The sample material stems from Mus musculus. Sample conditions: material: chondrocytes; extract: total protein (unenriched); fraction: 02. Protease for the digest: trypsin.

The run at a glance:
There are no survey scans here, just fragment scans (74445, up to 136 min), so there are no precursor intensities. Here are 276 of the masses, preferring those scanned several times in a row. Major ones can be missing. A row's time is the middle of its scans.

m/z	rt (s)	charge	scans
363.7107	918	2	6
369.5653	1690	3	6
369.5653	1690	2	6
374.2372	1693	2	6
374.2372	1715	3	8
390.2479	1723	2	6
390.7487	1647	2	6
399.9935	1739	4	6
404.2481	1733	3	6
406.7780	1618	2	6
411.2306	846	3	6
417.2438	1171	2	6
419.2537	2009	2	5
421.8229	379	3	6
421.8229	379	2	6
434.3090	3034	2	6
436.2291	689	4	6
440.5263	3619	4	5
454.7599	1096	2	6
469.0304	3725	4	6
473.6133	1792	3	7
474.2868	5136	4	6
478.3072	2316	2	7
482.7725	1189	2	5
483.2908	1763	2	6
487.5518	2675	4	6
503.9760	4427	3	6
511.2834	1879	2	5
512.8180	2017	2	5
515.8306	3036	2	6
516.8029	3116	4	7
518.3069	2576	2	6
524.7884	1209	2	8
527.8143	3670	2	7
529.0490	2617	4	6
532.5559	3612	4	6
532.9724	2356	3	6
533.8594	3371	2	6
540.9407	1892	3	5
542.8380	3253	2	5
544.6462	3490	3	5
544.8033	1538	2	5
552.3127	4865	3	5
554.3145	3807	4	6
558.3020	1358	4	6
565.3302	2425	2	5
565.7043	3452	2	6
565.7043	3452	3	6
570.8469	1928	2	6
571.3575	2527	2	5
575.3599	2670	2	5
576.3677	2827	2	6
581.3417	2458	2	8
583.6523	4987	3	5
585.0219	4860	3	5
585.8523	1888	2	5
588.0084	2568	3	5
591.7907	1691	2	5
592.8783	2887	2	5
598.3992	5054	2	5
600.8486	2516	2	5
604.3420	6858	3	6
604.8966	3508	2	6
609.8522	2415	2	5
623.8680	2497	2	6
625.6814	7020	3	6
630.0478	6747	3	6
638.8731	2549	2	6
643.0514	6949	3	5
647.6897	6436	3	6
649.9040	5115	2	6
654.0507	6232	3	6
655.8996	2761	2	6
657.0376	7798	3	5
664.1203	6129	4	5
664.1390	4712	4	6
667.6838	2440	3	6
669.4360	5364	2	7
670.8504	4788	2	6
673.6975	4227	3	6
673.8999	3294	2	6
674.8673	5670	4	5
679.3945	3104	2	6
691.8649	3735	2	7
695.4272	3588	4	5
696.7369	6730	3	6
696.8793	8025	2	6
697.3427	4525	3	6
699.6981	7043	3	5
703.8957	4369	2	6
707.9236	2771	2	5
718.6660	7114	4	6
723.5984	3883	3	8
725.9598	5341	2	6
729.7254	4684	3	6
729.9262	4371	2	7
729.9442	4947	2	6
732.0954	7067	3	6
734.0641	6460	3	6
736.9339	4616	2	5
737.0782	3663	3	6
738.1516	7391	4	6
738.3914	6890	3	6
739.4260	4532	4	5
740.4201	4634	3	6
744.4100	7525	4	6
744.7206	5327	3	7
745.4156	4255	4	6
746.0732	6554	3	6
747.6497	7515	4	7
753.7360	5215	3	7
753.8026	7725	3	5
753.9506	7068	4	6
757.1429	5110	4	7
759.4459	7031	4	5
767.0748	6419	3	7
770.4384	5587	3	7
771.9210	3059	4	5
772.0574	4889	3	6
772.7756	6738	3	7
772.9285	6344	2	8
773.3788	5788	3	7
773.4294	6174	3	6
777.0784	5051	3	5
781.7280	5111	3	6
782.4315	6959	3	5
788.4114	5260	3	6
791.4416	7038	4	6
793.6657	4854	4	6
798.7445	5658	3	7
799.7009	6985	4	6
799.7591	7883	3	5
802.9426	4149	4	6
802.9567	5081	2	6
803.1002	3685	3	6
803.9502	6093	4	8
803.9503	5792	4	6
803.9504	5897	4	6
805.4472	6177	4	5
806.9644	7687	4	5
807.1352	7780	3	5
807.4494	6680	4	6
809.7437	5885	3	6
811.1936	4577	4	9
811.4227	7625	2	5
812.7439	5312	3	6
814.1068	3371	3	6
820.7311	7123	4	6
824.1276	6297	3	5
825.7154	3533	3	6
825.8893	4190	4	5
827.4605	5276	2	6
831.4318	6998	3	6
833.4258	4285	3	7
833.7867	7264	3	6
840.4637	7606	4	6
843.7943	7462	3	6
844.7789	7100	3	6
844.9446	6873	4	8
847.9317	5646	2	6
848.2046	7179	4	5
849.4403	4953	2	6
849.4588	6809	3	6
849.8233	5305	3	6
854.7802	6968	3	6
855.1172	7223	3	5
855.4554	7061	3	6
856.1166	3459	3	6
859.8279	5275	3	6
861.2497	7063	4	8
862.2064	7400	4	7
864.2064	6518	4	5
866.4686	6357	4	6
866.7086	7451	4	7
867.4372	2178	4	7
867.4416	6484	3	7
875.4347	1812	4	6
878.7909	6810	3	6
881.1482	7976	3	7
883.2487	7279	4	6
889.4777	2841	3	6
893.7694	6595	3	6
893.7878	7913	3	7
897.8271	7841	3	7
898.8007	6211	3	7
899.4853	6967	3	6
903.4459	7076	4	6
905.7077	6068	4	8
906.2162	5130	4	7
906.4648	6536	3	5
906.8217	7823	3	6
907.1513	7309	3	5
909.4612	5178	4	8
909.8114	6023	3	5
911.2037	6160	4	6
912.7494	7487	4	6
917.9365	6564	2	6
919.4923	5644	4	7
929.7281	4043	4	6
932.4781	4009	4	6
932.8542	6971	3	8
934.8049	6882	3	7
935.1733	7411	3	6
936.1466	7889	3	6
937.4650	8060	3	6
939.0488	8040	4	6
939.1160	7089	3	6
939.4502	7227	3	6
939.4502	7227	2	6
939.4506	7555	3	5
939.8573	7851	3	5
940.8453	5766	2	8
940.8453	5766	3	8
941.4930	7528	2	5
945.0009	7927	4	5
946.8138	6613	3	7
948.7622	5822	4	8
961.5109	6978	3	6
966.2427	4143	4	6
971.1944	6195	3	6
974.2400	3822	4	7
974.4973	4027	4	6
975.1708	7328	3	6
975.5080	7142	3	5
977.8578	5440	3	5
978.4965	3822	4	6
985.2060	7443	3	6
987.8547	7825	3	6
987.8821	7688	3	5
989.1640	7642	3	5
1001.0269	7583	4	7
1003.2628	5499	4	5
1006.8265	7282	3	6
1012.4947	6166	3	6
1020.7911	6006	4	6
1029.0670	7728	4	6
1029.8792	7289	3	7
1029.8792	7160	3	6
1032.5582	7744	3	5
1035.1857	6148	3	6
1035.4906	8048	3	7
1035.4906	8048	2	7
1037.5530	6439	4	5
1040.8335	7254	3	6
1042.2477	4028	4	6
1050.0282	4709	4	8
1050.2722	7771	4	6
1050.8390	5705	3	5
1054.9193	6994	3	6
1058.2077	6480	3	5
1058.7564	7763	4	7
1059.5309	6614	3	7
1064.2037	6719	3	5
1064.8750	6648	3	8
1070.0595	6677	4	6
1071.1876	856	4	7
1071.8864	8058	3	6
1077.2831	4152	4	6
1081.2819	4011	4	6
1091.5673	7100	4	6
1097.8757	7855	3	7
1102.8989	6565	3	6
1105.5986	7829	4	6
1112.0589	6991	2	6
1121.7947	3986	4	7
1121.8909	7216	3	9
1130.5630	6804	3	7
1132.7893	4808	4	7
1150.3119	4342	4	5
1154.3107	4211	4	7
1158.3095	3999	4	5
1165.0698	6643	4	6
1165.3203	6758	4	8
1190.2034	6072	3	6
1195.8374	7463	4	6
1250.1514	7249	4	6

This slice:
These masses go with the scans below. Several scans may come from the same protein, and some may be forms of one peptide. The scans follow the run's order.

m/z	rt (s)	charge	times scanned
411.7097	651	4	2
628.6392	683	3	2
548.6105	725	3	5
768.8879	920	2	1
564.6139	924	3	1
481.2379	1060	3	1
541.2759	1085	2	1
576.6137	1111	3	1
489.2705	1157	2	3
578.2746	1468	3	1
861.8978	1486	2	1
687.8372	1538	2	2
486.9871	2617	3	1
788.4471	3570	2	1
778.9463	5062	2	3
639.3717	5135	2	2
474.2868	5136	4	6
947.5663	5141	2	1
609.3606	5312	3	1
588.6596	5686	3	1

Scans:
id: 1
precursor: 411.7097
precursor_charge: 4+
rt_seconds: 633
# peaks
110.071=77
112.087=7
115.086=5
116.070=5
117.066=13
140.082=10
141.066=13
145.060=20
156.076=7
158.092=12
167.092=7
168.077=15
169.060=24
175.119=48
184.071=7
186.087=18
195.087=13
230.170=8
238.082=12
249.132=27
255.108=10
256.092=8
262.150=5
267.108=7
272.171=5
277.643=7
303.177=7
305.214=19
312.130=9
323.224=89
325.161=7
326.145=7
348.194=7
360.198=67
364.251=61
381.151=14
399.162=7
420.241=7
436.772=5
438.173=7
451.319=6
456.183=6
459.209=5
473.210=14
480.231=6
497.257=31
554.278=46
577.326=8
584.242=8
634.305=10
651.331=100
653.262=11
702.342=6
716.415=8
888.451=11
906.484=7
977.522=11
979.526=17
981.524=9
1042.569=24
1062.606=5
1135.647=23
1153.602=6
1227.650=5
Peak identities:
mz,ion
175.119,y1 +R
303.177,y2 +Q
360.198,y3 +G
497.257,y4 +H
249.132,y4++
554.278,y5 +G
277.643,y5++
651.331,y6 +P
577.326,b3 +(tmtpro)-QGS
158.092,y1-NH3
480.231,y4-NH3
634.305,y6-NH3
888.451,b7-H2O
117.066,GS-CO internal
145.060,GS internal
167.092,GH-CO internal
186.087,GQ internal
195.087,GH internal
110.071,immonium H
112.087,immonium R-NH3
305.214,tag ion
Putative peptide: (tmtpro)-QGSGSGQSPGHGQR
Match confidence: very high, 99%
From: Hornerin (HRNR, Q86YZ3, Homo sapiens), a common contaminant

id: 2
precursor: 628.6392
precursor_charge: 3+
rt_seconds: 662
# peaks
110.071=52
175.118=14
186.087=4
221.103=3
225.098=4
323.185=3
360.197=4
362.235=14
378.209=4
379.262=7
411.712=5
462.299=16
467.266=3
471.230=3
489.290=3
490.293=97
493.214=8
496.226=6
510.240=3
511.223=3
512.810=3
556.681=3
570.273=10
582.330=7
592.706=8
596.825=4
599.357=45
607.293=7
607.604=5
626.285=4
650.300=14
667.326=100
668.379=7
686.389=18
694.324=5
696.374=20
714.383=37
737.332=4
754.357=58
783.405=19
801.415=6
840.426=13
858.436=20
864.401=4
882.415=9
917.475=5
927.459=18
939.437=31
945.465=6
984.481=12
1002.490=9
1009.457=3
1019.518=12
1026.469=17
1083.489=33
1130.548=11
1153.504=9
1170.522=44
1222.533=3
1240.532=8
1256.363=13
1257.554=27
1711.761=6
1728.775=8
Peak identities:
mz,ion
175.118,y1 +R
360.197,y3 +GQ
570.273,y5 +GH(ox)
667.326,y6 +P
754.357,y7 +S
882.415,y8 +Q
939.437,y9 +G
1026.469,y10 +S
1083.489,y11 +G
1170.522,y12 +S
1257.554,y13 +S
362.235,b1 +(tmtpro)-G
490.293,b2 +Q
714.383,b4 +HS
801.415,b5 +S
858.436,b6 +G
945.465,b7 +S
1002.490,b8 +G
1130.548,b9 +Q
496.226,y4-NH3
650.300,y6-NH3
737.332,y7-NH3
864.401,y8-H2O
1153.504,y12-NH3
1240.532,y13-NH3
696.374,b4-H2O
783.405,b5-H2O
840.426,b6-H2O
927.459,b7-H2O
984.481,b8-H2O
462.299,a2
599.357,a3
686.389,a4
917.475,a7
186.087,GQ internal
225.098,HS internal
493.214,PGH(ox)GQ internal
110.071,immonium H
Putative peptide: (tmtpro)-GQHSSGSGQSPGH(ox)GQR
Match confidence: low, 45%
Next best: (tmtpro)-GQHSSGSGQSP(ox)GHGQR [very low, 25%]
Too few site-determining ions to place the modification firmly.
From: Hornerin (HRNR, Q86YZ3, Homo sapiens), a common contaminant, if the peptide is right

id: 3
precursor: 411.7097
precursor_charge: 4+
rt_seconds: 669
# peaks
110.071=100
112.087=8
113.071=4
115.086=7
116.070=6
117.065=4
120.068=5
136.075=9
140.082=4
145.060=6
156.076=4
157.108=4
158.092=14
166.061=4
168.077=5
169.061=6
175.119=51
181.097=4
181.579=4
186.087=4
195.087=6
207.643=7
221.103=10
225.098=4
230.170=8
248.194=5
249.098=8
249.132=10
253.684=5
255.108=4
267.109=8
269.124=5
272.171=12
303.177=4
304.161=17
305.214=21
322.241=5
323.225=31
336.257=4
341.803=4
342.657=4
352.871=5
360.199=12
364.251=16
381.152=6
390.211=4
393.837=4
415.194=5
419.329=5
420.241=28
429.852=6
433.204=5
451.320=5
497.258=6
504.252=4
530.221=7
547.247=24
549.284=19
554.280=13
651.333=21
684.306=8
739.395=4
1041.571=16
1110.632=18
Same precursor as scan 1. Recurring here: that scan's y1, y2, y3, y4, y4++, y5 and y6.
Peak identities:
mz,ion
175.119,y1 +R
303.177,y2 +Q
360.199,y3 +G
497.258,y4 +H
249.132,y4++
554.280,y5 +G
651.333,y6 +P
157.108,y1-H2O
158.092,y1-NH3
110.071,immonium H
112.087,immonium R-NH3
305.214,tag ion
Putative peptide: (tmtpro)-QGSGSGQSPGHGQR
Match confidence: high, 90%
From: Hornerin (HRNR, Q86YZ3, Homo sapiens), a common contaminant

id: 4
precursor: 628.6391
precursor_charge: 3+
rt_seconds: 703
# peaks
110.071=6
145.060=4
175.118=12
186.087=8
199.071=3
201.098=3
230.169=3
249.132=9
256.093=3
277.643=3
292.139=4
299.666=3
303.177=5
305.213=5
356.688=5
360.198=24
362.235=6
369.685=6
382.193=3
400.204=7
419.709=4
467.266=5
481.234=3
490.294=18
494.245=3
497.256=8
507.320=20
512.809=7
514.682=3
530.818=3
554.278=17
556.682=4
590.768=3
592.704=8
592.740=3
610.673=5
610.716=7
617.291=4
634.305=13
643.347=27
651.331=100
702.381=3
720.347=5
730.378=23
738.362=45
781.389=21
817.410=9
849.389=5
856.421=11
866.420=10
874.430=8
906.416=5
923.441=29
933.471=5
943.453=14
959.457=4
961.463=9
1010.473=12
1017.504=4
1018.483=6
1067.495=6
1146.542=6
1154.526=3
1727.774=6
Peak identities:
mz,ion
175.118,y1 +R
303.177,y2 +Q
360.198,y3 +G
497.256,y4 +H
249.132,y4++
554.278,y5 +G
277.643,y5++
651.331,y6 +P
738.362,y7 +S
369.685,y7++
866.420,y8 +Q
923.441,y9 +G
1010.473,y10 +S
1067.495,y11 +G
1154.526,y12 +S
362.235,b1 +(tmtpro)-G
490.294,b2 +Q
643.347,b3 +H(ox)
730.378,b4 +S
817.410,b5 +S
874.430,b6 +G
961.463,b7 +S
481.234,b7++
1018.483,b8 +G
1146.542,b9 +Q
617.291,b10++ +S
634.305,y6-NH3
720.347,y7-H2O
849.389,y8-NH3
906.416,y9-NH3
356.688,b4-H2O++
400.204,b5-H2O++
856.421,b6-H2O
943.453,b7-H2O
702.381,a4
933.471,a7
145.060,SG internal
186.087,GQ internal
292.139,PGH internal
110.071,immonium H
305.213,tag ion
Putative peptide: (tmtpro)-GQH(ox)SSGSGQSPGHGQR
Match confidence: high, 90%
From: Hornerin (HRNR, Q86YZ3, Homo sapiens), a common contaminant

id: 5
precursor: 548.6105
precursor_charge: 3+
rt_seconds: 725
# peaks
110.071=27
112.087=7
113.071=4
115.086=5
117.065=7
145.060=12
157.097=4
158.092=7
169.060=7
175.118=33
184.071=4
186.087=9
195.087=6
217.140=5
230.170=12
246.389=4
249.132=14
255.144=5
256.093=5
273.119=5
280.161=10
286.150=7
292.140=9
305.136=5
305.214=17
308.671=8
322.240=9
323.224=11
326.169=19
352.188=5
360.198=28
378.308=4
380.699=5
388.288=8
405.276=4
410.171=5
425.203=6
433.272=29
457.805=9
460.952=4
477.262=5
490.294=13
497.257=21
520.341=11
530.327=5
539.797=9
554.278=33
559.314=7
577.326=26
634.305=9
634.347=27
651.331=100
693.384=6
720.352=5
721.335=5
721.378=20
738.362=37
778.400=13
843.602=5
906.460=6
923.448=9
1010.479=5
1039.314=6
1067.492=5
The same neutral mass as scan 1, in a different charge state, but 2 min later. The peaks in common include that scan's b3, y1, y3, y4, y4++, y5 and y6.
Peak identities:
mz,ion
175.118,y1 +R
360.198,y3 +GQ
497.257,y4 +H
249.132,y4++
554.278,y5 +G
651.331,y6 +P
326.169,y6++
738.362,y7 +S
923.448,y9 +GQ
1010.479,y10 +S
1067.492,y11 +G
433.272,b1 +(tmtpro)-Q
490.294,b2 +G
577.326,b3 +S
634.347,b4 +G
721.378,b5 +S
778.400,b6 +G
906.460,b7 +Q
158.092,y1-NH3
286.150,y2-NH3
634.305,y6-NH3
720.352,y7-H2O
721.335,y7-NH3
425.203,y8-NH3++
559.314,b3-H2O
405.276,a1
693.384,a5
117.065,GS-CO internal
145.060,GS internal
186.087,GQ internal
195.087,GH internal
273.119,SGQ internal
292.140,PGH internal
110.071,immonium H
112.087,immonium R-NH3
305.214,tag ion
Putative peptide: (tmtpro)-QGSGSGQSPGHGQR
Match confidence: very high, 99%
From: Hornerin (HRNR, Q86YZ3, Homo sapiens), a common contaminant

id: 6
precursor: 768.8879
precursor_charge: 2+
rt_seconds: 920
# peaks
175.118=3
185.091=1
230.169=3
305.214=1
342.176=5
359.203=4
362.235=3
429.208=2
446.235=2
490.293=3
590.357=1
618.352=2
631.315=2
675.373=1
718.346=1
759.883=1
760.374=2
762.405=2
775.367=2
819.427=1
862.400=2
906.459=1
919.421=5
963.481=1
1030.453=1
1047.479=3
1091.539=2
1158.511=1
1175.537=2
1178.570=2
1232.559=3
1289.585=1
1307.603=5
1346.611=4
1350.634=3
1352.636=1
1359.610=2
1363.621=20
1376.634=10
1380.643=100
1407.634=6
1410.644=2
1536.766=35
Peak identities:
mz,ion
175.118,y1 +R
359.203,y3 +PS
446.235,y4 +S
631.315,y6 +GQ
718.346,y7 +S
775.367,y8 +G
862.400,y9 +S
919.421,y10 +G
1047.479,y11 +Q
1175.537,y12 +Q
362.235,b1 +(tmtpro)-G
490.293,b2 +Q
618.352,b3 +Q
675.373,b4 +G
762.405,b5 +S
819.427,b6 +G
906.459,b7 +S
963.481,b8 +G
1091.539,b9 +Q
1178.570,b10 +S
342.176,y3-NH3
429.208,y4-NH3
1030.453,y11-NH3
1158.511,y12-NH3
590.357,a3
759.883,parent-H2O++
760.374,parent-NH3++
1536.766,parent
305.214,tag ion
Putative peptide: (tmtpro)-GQQGSGSGQSPSR
Match confidence: very high, 99%
From: Hornerin (HRNR, Q86YZ3, Homo sapiens), a common contaminant

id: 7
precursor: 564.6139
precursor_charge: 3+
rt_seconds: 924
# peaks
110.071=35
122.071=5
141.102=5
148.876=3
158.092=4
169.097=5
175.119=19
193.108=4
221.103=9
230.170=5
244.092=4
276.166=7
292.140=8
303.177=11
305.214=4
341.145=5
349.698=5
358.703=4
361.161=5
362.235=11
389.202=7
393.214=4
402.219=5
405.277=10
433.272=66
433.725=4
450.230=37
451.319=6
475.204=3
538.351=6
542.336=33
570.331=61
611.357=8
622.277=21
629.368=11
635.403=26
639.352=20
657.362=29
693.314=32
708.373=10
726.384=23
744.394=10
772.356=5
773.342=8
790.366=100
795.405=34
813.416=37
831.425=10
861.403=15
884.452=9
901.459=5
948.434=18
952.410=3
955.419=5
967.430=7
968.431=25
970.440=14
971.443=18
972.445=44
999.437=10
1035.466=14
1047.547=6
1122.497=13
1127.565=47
Peak identities:
mz,ion
175.119,y1 +R
276.166,y2 +T
450.230,y4 +SS
622.277,y6 +GD
693.314,y7 +A
790.366,y8 +P
861.403,y9 +A
948.434,y10 +S
1035.466,y11 +S
1122.497,y12 +S
362.235,b1 +(tmtpro)-G
433.272,b2 +A
570.331,b3 +H
657.362,b4 +S
744.394,b5 +S
831.425,b6 +S
1127.565,b10
158.092,y1-NH3
772.356,y8-H2O
773.342,y8-NH3
639.352,b4-H2O
726.384,b5-H2O
813.416,b6-H2O
884.452,b7-H2O
405.277,a2
542.336,a3
629.368,a4
141.102,AP-CO internal
169.097,AP internal
244.092,AGD internal
341.145,PAGD internal
110.071,immonium H
305.214,tag ion
Putative peptide: (tmtpro)-GAHSSSAPAGDSSTR
Match confidence: very high, 99%
From: FYVE, RhoGEF and PH domain-containing protein 3 (Fgd3, O88842)

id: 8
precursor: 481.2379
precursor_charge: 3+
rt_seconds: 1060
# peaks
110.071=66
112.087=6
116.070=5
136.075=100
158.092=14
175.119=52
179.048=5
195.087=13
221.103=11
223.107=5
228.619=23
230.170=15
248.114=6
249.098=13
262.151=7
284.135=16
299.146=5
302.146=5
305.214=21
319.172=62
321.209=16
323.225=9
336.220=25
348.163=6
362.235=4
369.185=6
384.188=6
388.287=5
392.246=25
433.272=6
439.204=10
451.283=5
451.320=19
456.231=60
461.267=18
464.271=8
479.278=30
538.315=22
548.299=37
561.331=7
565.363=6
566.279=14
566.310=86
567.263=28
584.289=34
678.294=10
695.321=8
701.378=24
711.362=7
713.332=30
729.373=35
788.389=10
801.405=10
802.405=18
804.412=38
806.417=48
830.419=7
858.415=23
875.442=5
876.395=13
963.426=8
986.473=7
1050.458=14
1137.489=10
Peak identities:
mz,ion
175.119,y1 +R
262.151,y2 +S
319.172,y3 +G
456.231,y4 +H
228.619,y4++
584.289,y5 +Q
713.332,y6 +E
876.395,y7 +Y
963.426,y8 +S
1050.458,y9 +S
392.246,b1 +(tmtpro)-S
479.278,b2 +S
566.310,b3 +S
729.373,b4 +Y
858.415,b5 +E
986.473,b6 +Q
158.092,y1-NH3
302.146,y3-NH3
439.204,y4-NH3
566.279,y5-H2O
567.263,y5-NH3
284.135,y5-NH3++
695.321,y6-H2O
348.163,y6-H2O++
461.267,b2-H2O
548.299,b3-H2O
711.362,b4-H2O
451.283,a2
538.315,a3
701.378,a4
830.419,a5
195.087,HG internal
110.071,immonium H
112.087,immonium R-NH3
136.075,immonium Y
305.214,tag ion
Putative peptide: (tmtpro)-SSSYEQHGSR
Match confidence: very high, 99%
From: Hornerin (HRNR, Q86YZ3, Homo sapiens), a common contaminant

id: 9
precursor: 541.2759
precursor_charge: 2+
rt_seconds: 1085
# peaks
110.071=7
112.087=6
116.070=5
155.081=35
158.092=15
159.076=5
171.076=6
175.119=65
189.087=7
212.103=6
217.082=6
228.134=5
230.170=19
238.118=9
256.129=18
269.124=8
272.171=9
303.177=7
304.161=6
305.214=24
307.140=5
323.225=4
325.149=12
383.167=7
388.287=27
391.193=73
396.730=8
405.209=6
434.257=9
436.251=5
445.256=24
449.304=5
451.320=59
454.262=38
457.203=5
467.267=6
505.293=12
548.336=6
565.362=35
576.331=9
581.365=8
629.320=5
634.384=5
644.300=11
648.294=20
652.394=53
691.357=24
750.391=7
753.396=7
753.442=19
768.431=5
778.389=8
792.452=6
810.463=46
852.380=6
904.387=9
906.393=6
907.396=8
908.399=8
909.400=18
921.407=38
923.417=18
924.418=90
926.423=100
Peak identities:
mz,ion
175.119,y1 +R
304.161,y2 +E
391.193,y3 +S
648.294,y6 +AAD
434.257,b1 +(tmtpro)-Q(deam)
505.293,b2 +A
576.331,b3 +A
691.357,b4 +D
778.389,b5 +S
158.092,y1-NH3
548.336,a3
750.391,a5
112.087,immonium R-NH3
305.214,tag ion
Putative peptide: (tmtpro)-Q(deam)AADSER
Match confidence: very high, 99%
From: Cytoskeleton-associated protein 4 (Ckap4, Q8BMK4)

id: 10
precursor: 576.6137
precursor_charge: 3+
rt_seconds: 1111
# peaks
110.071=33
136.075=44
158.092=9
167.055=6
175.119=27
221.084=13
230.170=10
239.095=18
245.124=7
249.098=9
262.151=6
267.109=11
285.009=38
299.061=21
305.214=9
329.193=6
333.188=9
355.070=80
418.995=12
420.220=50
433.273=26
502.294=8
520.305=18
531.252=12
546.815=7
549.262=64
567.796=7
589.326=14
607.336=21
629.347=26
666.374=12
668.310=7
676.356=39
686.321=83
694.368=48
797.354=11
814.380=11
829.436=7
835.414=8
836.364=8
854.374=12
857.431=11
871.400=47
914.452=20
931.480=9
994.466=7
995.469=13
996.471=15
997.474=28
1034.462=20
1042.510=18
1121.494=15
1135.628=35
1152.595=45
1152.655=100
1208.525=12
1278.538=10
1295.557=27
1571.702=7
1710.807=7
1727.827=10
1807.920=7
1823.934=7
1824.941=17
Peak identities:
mz,ion
175.119,y1 +R
262.151,y2 +S
333.188,y3 +A
420.220,y4 +S
549.262,y5 +E
686.321,y6 +H
814.380,y7 +Q
871.400,y8 +G
1034.462,y9 +Y
1121.494,y10 +S
1208.525,y11 +S
1295.557,y12 +S
433.273,b1 +(tmtpro)-Q
520.305,b2 +S
607.336,b3 +S
694.368,b4 +S
857.431,b5 +Y
914.452,b6 +G
1042.510,b7 +Q
158.092,y1-NH3
245.124,y2-NH3
531.252,y5-H2O
668.310,y6-H2O
797.354,y7-NH3
854.374,y8-NH3
1278.538,y12-NH3
502.294,b2-H2O
589.326,b3-H2O
676.356,b4-H2O
666.374,a4
829.436,a5
1727.827,parent
249.098,HE-H2O internal
267.109,HE internal
110.071,immonium H
136.075,immonium Y
305.214,tag ion
Putative peptide: (tmtpro)-QSSSYGQHESASR
Match confidence: very high, 99%
From: Hornerin (HRNR, Q86YZ3, Homo sapiens), a common contaminant

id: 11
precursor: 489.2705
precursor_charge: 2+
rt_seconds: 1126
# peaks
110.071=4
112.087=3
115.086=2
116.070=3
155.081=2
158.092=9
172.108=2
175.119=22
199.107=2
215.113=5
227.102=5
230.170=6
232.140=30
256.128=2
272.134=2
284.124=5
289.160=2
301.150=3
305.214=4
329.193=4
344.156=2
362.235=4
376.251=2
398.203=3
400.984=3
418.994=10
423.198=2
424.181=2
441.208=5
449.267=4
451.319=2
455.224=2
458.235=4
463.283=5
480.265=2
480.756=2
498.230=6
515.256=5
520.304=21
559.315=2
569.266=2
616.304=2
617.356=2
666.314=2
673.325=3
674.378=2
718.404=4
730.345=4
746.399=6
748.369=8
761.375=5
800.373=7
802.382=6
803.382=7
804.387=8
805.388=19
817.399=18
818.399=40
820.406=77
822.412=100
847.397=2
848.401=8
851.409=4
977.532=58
Peak identities:
mz,ion
175.119,y1 +R
232.140,y2 +G
458.235,y4 +PE
515.256,y5 +G
616.304,y6 +T
362.235,b1 +(tmtpro)-G
463.283,b2 +T
520.304,b3 +G
617.356,b4 +P
746.399,b5 +E
158.092,y1-NH3
215.113,y2-NH3
344.156,y3-NH3
441.208,y4-NH3
498.230,y5-NH3
718.404,a5
480.265,parent-H2O++
480.756,parent-NH3++
977.532,parent
256.128,TGP internal
284.124,GPE internal
112.087,immonium R-NH3
305.214,tag ion
Putative peptide: (tmtpro)-GTGPEGR
Match confidence: very high, 99%
From: Dihydrolipoyllysine-residue acetyltransferase component of pyruvate dehydrogenase complex, mitochondrial (Dlat, Q8BMF4)

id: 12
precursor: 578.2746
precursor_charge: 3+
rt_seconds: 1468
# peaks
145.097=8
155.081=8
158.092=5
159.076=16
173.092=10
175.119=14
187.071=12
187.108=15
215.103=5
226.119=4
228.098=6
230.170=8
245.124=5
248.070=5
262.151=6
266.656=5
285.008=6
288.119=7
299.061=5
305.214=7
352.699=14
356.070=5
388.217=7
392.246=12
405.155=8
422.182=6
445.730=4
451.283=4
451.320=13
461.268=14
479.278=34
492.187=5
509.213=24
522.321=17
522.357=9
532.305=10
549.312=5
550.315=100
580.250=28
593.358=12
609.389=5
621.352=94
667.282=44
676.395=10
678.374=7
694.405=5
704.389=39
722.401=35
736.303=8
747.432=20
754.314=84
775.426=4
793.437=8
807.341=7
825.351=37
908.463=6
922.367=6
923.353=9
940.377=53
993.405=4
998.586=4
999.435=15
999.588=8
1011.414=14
Peak identities:
mz,ion
175.119,y1 +R
262.151,y2 +S
422.182,y3 +C(cam)
509.213,y4 +S
580.250,y5 +A
667.282,y6 +S
754.314,y7 +S
825.351,y8 +A
940.377,y9 +N(deam)
1011.414,y10 +A
392.246,b1 +(tmtpro)-S
479.278,b2 +S
550.315,b3 +A
621.352,b4 +A
722.401,b5 +T
793.437,b6 +A
908.463,b7 +N(deam)
158.092,y1-NH3
245.124,y2-NH3
405.155,y3-NH3
492.187,y4-NH3
736.303,y7-H2O
807.341,y8-H2O
922.367,y9-H2O
923.353,y9-NH3
993.405,y10-H2O
461.268,b2-H2O
532.305,b3-H2O
704.389,b5-H2O
775.426,b6-H2O
451.283,a2
522.321,a3
593.358,a4
694.405,a5
145.097,AT-CO internal
155.081,AT-H2O internal
159.076,SA internal
173.092,AT internal
187.071,AN(deam) internal
248.070,SC(cam) internal
288.119,TAN(deam) internal
305.214,tag ion
Putative peptide: (tmtpro)-SSAATAN(deam)ASSASC(cam)SR
Match confidence: very high, 99%
From: Cytoskeleton-associated protein 4 (Ckap4, Q8BMK4)

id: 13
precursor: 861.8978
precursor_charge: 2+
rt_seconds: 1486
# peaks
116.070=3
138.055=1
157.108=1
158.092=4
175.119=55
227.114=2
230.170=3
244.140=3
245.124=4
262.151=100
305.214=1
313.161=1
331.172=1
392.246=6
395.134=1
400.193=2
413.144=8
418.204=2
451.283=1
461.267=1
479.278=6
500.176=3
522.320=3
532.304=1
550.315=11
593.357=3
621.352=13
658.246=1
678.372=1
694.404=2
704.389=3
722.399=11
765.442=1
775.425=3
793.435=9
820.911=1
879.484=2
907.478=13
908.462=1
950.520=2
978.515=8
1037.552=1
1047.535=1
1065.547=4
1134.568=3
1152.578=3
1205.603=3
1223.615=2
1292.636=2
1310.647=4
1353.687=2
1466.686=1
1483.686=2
Compared with scan 12, the neutral mass is about 10.02 Da lighter. Shared peaks include scan 12's b1, b2, b3, b4, b5, b6, y1 and y2.
Peak identities:
mz,ion
175.119,y1 +R
262.151,y2 +S
413.144,y3 +C(triox)
500.176,y4 +S
658.246,y6 +SA
392.246,b1 +(tmtpro)-S
479.278,b2 +S
550.315,b3 +A
621.352,b4 +A
722.399,b5 +T
793.435,b6 +A
907.478,b7 +N
978.515,b8 +A
1065.547,b9 +S
1152.578,b10 +S
1223.615,b11 +A
1310.647,b12 +S
157.108,y1-H2O
158.092,y1-NH3
244.140,y2-H2O
245.124,y2-NH3
395.134,y3-H2O
461.267,b2-H2O
532.304,b3-H2O
704.389,b5-H2O
775.425,b6-H2O
1047.535,b9-H2O
1134.568,b10-H2O
1205.603,b11-H2O
1292.636,b12-H2O
451.283,a2
522.320,a3
593.357,a4
694.404,a5
765.442,a6
879.484,a7
950.520,a8
1037.552,a9
305.214,tag ion
Putative peptide: (tmtpro)-SSAATANASSASC(triox)SR
Match confidence: high, 90%
From: Cytoskeleton-associated protein 4 (Ckap4, Q8BMK4)

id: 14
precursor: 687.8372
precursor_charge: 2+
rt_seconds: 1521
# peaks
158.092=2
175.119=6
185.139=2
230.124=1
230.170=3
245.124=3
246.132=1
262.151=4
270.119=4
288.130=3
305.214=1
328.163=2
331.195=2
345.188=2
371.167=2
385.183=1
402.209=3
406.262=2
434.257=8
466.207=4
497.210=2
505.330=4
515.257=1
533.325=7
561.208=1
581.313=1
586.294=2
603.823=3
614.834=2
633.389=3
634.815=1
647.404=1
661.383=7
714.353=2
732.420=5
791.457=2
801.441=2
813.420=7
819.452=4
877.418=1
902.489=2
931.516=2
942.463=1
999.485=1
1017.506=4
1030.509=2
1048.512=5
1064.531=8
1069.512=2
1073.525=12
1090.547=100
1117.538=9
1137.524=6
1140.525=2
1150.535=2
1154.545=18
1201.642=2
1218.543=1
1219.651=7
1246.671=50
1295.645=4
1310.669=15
Peak identities:
mz,ion
175.119,y1 +R
262.151,y2 +S
434.257,b1 +(tmtpro)-E
533.325,b2 +V
661.383,b3 +Q
732.420,b4 +A
819.452,b5 +S
158.092,y1-NH3
245.124,y2-NH3
345.188,y3-CH4SO
877.418,y8-CH4SO
801.441,b5-H2O
902.489,b6-CH4SO
406.262,a1
505.330,a2
633.389,a3
791.457,a5
305.214,tag ion
Putative peptide: (tmtpro)-EVQASM(ox)M(ox)SR
Match confidence: very high, 99%
From: Cytoskeleton-associated protein 4 (Ckap4, Q8BMK4)

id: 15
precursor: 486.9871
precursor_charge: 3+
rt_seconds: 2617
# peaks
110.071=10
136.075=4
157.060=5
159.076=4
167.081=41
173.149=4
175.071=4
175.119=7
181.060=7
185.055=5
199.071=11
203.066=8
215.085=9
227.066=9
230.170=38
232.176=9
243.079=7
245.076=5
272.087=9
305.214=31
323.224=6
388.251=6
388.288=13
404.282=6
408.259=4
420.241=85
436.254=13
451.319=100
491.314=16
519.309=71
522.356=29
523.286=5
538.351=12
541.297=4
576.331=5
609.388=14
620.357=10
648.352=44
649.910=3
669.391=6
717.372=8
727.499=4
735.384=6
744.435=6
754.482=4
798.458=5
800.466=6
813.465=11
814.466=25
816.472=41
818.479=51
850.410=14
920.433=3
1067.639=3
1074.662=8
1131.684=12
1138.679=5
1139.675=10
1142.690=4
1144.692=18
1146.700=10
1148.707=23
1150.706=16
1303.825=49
Peak identities: none made
Putative peptide: not identified

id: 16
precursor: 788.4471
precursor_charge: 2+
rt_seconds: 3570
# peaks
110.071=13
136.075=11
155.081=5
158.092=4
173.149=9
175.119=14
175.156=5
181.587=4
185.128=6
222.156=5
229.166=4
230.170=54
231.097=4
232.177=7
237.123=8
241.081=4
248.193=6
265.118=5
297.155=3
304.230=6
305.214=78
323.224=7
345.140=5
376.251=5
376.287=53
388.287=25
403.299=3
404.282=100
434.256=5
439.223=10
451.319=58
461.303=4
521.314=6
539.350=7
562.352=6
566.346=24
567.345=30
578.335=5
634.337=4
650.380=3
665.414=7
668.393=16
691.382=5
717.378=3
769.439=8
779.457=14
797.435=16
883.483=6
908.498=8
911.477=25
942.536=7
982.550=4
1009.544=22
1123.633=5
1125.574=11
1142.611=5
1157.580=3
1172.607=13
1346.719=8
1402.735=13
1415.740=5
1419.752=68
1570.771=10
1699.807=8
Peak identities:
mz,ion
451.319,y1 +K(tmtpro)
566.346,y2 +D
665.414,y3 +V
779.457,y4 +N
908.498,y5 +E
1009.544,y6 +T
1172.607,y7 +Y
404.282,b1 +(tmtpro)-V
567.345,b2 +Y
668.393,b3 +T
797.435,b4 +E
911.477,b5 +N
1125.574,b7 +VD
650.380,b3-H2O
376.287,a1
539.350,a2
769.439,a4
883.483,a5
231.097,TE internal
237.123,YT-CO internal
265.118,YT internal
345.140,TEN internal
136.075,immonium Y
305.214,tag ion
Putative peptide: (tmtpro)-VYTENVDK(tmtpro)
Match confidence: very high, 99%
From: Extended synaptotagmin-2 (Esyt2, Q3TZZ7)

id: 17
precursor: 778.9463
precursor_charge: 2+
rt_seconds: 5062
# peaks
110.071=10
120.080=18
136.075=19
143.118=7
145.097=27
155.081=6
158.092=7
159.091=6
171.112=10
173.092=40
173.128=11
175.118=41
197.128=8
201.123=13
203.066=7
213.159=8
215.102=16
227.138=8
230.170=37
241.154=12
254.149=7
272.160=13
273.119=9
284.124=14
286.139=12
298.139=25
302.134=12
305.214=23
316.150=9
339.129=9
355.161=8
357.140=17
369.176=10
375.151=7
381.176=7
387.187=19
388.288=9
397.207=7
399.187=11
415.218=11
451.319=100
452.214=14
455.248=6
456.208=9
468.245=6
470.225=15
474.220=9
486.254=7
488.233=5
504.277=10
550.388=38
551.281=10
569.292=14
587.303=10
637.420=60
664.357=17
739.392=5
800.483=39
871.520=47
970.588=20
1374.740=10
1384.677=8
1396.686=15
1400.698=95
Peak identities:
mz,ion
451.319,y1 +K(tmtpro)
550.388,y2 +V
637.420,y3 +S
800.483,y4 +Y
871.520,y5 +A
970.588,y6 +V
173.092,b2 +TA
272.160,b3 +V
387.187,b4 +D
474.220,b5 +S
587.303,b6 +L
155.081,b2-H2O
254.149,b3-H2O
369.176,b4-H2O
456.208,b5-H2O
569.292,b6-H2O
739.392,b8-H2O
145.097,a2
143.118,AV-CO internal
171.112,AV internal
173.128,SL-CO internal
201.123,SL internal
203.066,DS internal
213.159,LV internal
215.102,VD internal
284.124,VDS-H2O internal
286.139,AVD internal
298.139,DSL-H2O internal
302.134,VDS internal
316.150,DSL internal
415.218,VDSL internal
136.075,immonium Y
305.214,tag ion
Putative peptide: TAVDSLVAYSVK(tmtpro)
Match confidence: very high, 99%
From: Cytoskeleton-associated protein 4 (Ckap4, Q8BMK4)

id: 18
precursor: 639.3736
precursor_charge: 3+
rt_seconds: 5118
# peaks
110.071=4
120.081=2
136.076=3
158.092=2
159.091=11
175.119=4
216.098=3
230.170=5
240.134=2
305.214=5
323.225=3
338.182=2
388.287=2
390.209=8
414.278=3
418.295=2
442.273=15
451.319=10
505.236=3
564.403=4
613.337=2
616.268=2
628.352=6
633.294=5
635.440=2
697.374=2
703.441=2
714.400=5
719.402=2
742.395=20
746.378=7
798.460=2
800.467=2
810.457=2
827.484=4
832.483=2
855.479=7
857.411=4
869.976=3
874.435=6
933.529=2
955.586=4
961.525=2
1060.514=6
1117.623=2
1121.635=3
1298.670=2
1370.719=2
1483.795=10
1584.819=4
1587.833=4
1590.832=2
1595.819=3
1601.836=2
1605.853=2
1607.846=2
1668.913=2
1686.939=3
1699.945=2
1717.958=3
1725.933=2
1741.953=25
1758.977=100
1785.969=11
Peak identities: none made
Putative peptide: unknown

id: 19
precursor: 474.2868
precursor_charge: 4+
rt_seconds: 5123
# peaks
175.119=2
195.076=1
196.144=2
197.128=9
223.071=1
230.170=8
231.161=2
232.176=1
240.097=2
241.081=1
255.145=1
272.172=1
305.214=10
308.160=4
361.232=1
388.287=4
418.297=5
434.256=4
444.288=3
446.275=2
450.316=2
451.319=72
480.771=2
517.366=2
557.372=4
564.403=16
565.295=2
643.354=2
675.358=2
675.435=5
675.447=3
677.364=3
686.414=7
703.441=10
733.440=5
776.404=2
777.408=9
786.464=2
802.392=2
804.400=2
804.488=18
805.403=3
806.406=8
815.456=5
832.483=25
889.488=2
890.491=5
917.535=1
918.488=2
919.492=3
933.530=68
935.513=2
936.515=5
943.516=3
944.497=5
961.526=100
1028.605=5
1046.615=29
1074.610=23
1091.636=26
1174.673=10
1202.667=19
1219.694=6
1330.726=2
Peak identities:
mz,ion
451.319,y1 +K(tmtpro)
564.403,y2 +L
231.161,b1++ +(tmtpro)-R
703.441,b3 +LE
832.483,b4 +E
961.526,b5 +E
1074.610,b6 +L
1202.667,b7 +Q
1330.726,b8 +Q
675.435,y3-NH3
557.372,b2-NH3
686.414,b3-NH3
815.456,b4-NH3
943.516,b5-H2O
944.497,b5-NH3
675.447,a3
804.488,a4
933.530,a5
1046.615,a6
1174.673,a7
305.214,tag ion
Putative peptide: (tmtpro)-RLEEELQQLK(tmtpro)
Match confidence: very high, 99%
From: Cytoskeleton-associated protein 4 (Ckap4, Q8BMK4)

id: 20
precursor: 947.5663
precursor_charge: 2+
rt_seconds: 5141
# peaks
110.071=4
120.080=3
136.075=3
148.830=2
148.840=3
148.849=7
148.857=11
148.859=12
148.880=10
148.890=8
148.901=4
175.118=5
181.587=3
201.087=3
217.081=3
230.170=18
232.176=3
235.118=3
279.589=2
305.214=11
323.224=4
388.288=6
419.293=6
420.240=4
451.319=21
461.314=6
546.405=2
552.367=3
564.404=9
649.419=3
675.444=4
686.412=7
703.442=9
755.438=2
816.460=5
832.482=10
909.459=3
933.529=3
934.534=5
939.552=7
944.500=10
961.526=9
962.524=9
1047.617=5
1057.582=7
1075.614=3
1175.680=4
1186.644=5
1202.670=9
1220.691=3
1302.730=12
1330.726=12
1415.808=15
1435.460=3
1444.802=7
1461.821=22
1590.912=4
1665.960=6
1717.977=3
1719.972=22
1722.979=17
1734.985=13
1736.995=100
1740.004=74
The same neutral mass as scan 19, at another charge and at about the same time. Recurring here: that scan's b3, b4, b5, b7, b8, y1 and y2.
Peak identities:
mz,ion
451.319,y1 +K(tmtpro)
564.404,y2 +L
461.314,b1 +(tmtpro)-R
703.442,b3 +LE
832.482,b4 +E
961.526,b5 +E
1202.670,b7 +LQ
1330.726,b8 +Q
1302.730,y8-H2O
1415.808,y9-H2O
686.412,b3-NH3
944.500,b5-NH3
1057.582,b6-NH3
546.405,a2
675.444,a3
933.529,a5
305.214,tag ion
962.524,b5 13C
Putative peptide: (tmtpro)-RLEEELQQLK(tmtpro)
Match confidence: very high, 99%
From: Cytoskeleton-associated protein 4 (Ckap4, Q8BMK4)

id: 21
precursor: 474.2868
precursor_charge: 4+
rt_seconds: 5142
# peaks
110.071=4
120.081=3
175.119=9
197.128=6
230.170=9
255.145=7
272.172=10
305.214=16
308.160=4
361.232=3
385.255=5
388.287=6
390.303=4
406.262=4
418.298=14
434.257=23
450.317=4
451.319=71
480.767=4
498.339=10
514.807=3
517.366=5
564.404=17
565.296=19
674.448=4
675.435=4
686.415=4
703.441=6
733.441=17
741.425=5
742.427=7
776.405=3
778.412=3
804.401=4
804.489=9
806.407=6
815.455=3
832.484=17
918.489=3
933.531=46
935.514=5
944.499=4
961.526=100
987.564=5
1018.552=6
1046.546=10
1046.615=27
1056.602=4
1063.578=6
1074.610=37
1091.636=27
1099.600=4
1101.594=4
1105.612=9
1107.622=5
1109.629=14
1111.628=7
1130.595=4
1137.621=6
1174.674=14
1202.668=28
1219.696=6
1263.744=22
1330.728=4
The same precursor as scan 19 and at about the same time. Shared peaks include scan 19's b3, b4, b5, b6, b7, b8, y1 and y2.
Peak identities:
mz,ion
451.319,y1 +K(tmtpro)
564.404,y2 +L
703.441,b3 +(tmtpro)-RLE
832.484,b4 +E
961.526,b5 +E
1074.610,b6 +L
1202.668,b7 +Q
1330.728,b8 +Q
674.448,y3-H2O
686.415,b3-NH3
815.455,b4-NH3
944.499,b5-NH3
1056.602,b6-H2O
804.489,a4
933.531,a5
1046.615,a6
1174.674,a7
305.214,tag ion
Putative peptide: (tmtpro)-RLEEELQQLK(tmtpro)
Match confidence: very high, 99%
From: Cytoskeleton-associated protein 4 (Ckap4, Q8BMK4)

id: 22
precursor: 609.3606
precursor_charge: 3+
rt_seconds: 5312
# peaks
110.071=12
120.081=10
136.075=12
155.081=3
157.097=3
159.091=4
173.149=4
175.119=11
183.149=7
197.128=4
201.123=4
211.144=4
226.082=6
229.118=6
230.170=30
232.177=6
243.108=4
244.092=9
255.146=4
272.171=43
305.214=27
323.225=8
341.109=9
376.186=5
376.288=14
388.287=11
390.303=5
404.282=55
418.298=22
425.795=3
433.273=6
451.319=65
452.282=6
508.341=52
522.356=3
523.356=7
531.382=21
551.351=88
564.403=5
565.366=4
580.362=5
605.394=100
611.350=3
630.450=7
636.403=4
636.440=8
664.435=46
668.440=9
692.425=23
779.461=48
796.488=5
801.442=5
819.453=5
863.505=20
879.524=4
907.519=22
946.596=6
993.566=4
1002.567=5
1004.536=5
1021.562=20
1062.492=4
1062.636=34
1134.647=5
Peak identities:
mz,ion
451.319,y1 +K(tmtpro)
508.341,y2 +G
605.394,y3 +P
692.425,y4 +S
404.282,b1 +(tmtpro)-V
551.351,b2 +F
664.435,b3 +I
779.461,b4 +D
907.519,b5 +Q
1021.562,b6 +N
1134.647,b7 +L
1004.536,b6-NH3
376.288,a1
523.356,a2
636.440,a3
879.524,a5
993.566,a6
155.081,PG internal
201.123,LS internal
229.118,ID internal
243.108,QN internal
244.092,DQ internal
376.186,FID internal
120.081,immonium F
305.214,tag ion
Putative peptide: (tmtpro)-VFIDQNLSPGK(tmtpro)
Match confidence: very high, 99%
From: Transcription factor Dp-1 (Tfdp1, Q08639)

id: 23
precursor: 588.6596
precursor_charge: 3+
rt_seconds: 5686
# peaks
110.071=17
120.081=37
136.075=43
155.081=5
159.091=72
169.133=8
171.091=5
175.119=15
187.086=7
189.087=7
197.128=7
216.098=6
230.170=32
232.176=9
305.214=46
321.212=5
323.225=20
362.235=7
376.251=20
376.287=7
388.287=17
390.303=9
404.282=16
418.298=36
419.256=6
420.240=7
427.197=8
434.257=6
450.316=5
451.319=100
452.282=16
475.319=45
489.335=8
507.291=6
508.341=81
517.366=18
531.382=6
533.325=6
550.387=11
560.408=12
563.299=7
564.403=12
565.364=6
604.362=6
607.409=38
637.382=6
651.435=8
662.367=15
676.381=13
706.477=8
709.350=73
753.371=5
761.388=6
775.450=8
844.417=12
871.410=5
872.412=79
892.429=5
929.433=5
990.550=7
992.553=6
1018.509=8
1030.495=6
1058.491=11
Peak identities:
mz,ion
451.319,y1 +K(tmtpro)
508.341,y2 +G
607.409,y3 +V
706.477,y4 +V
376.251,b1 +(tmtpro)-A
507.291,b2 +M
709.350,b4 +SD
872.412,b5 +Y
1058.491,b6 +W
844.417,a5
1030.495,a6
136.075,immonium Y
159.091,immonium W
305.214,tag ion
Putative peptide: (tmtpro)-AMSDYWVVGK(tmtpro)
Match confidence: very high, 99%
From: Vacuolar fusion protein CCZ1 homolog (Ccz1, Q8C1Y8)
Probable second peptide in the scan: (tmtpro)-DIELVMSQANVSR [z=3] - y1 175.119, b2 533.325, b3 662.367, y7 761.388, b4 775.450, y8 892.429

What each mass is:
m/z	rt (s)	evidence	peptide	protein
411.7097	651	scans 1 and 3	(tmtpro)-QGSGSGQSPGHGQR	HRNR of Homo sapiens, a contaminant
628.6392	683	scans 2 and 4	(tmtpro)-GQH(ox)SSGSGQSPGHGQR	HRNR of Homo sapiens, a contaminant
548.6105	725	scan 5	(tmtpro)-QGSGSGQSPGHGQR	HRNR of Homo sapiens, a contaminant
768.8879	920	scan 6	(tmtpro)-GQQGSGSGQSPSR	HRNR of Homo sapiens, a contaminant
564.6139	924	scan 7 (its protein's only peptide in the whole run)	(tmtpro)-GAHSSSAPAGDSSTR	Fgd3 (rests on one peptide)
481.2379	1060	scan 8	(tmtpro)-SSSYEQHGSR	HRNR of Homo sapiens, a contaminant
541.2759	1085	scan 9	(tmtpro)-Q(deam)AADSER	Ckap4
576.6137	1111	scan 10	(tmtpro)-QSSSYGQHESASR	HRNR of Homo sapiens, a contaminant
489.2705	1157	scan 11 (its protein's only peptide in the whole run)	(tmtpro)-GTGPEGR	Dlat (rests on one peptide)
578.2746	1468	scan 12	(tmtpro)-SSAATAN(deam)ASSASC(cam)SR	Ckap4
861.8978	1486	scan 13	(tmtpro)-SSAATANASSASC(triox)SR	Ckap4
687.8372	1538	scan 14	(tmtpro)-EVQASM(ox)M(ox)SR	Ckap4
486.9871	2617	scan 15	unassigned	-
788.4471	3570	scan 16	(tmtpro)-VYTENVDK(tmtpro)	Esyt2
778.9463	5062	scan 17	TAVDSLVAYSVK(tmtpro)	Ckap4
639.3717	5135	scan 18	unassigned	-
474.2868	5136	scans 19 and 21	(tmtpro)-RLEEELQQLK(tmtpro)	Ckap4
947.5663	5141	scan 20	(tmtpro)-RLEEELQQLK(tmtpro)	Ckap4
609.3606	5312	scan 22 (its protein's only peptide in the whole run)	(tmtpro)-VFIDQNLSPGK(tmtpro)	Tfdp1 (rests on one peptide)
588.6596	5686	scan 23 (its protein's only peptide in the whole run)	(tmtpro)-AMSDYWVVGK(tmtpro)	Ccz1 (rests on one peptide)

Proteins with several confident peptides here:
- Scans 1, 3, 4, 5, 6, 8 and 10: 5 peptides of Hornerin (HRNR, Q86YZ3, Homo sapiens), a common contaminant. These scans cover residues 396-408, 414-429, 650-662, 954-963 and 1118-1131 of its 2850 residues. Scan 2 may belong here too.
- Scans 9, 12, 13, 14, 17, 19, 20 and 21: 5 peptides of Cytoskeleton-associated protein 4 (Ckap4, Q8BMK4). These scans cover residues 67-81, 275-283, 320-326, 352-361 and 528-539 of its 575 residues.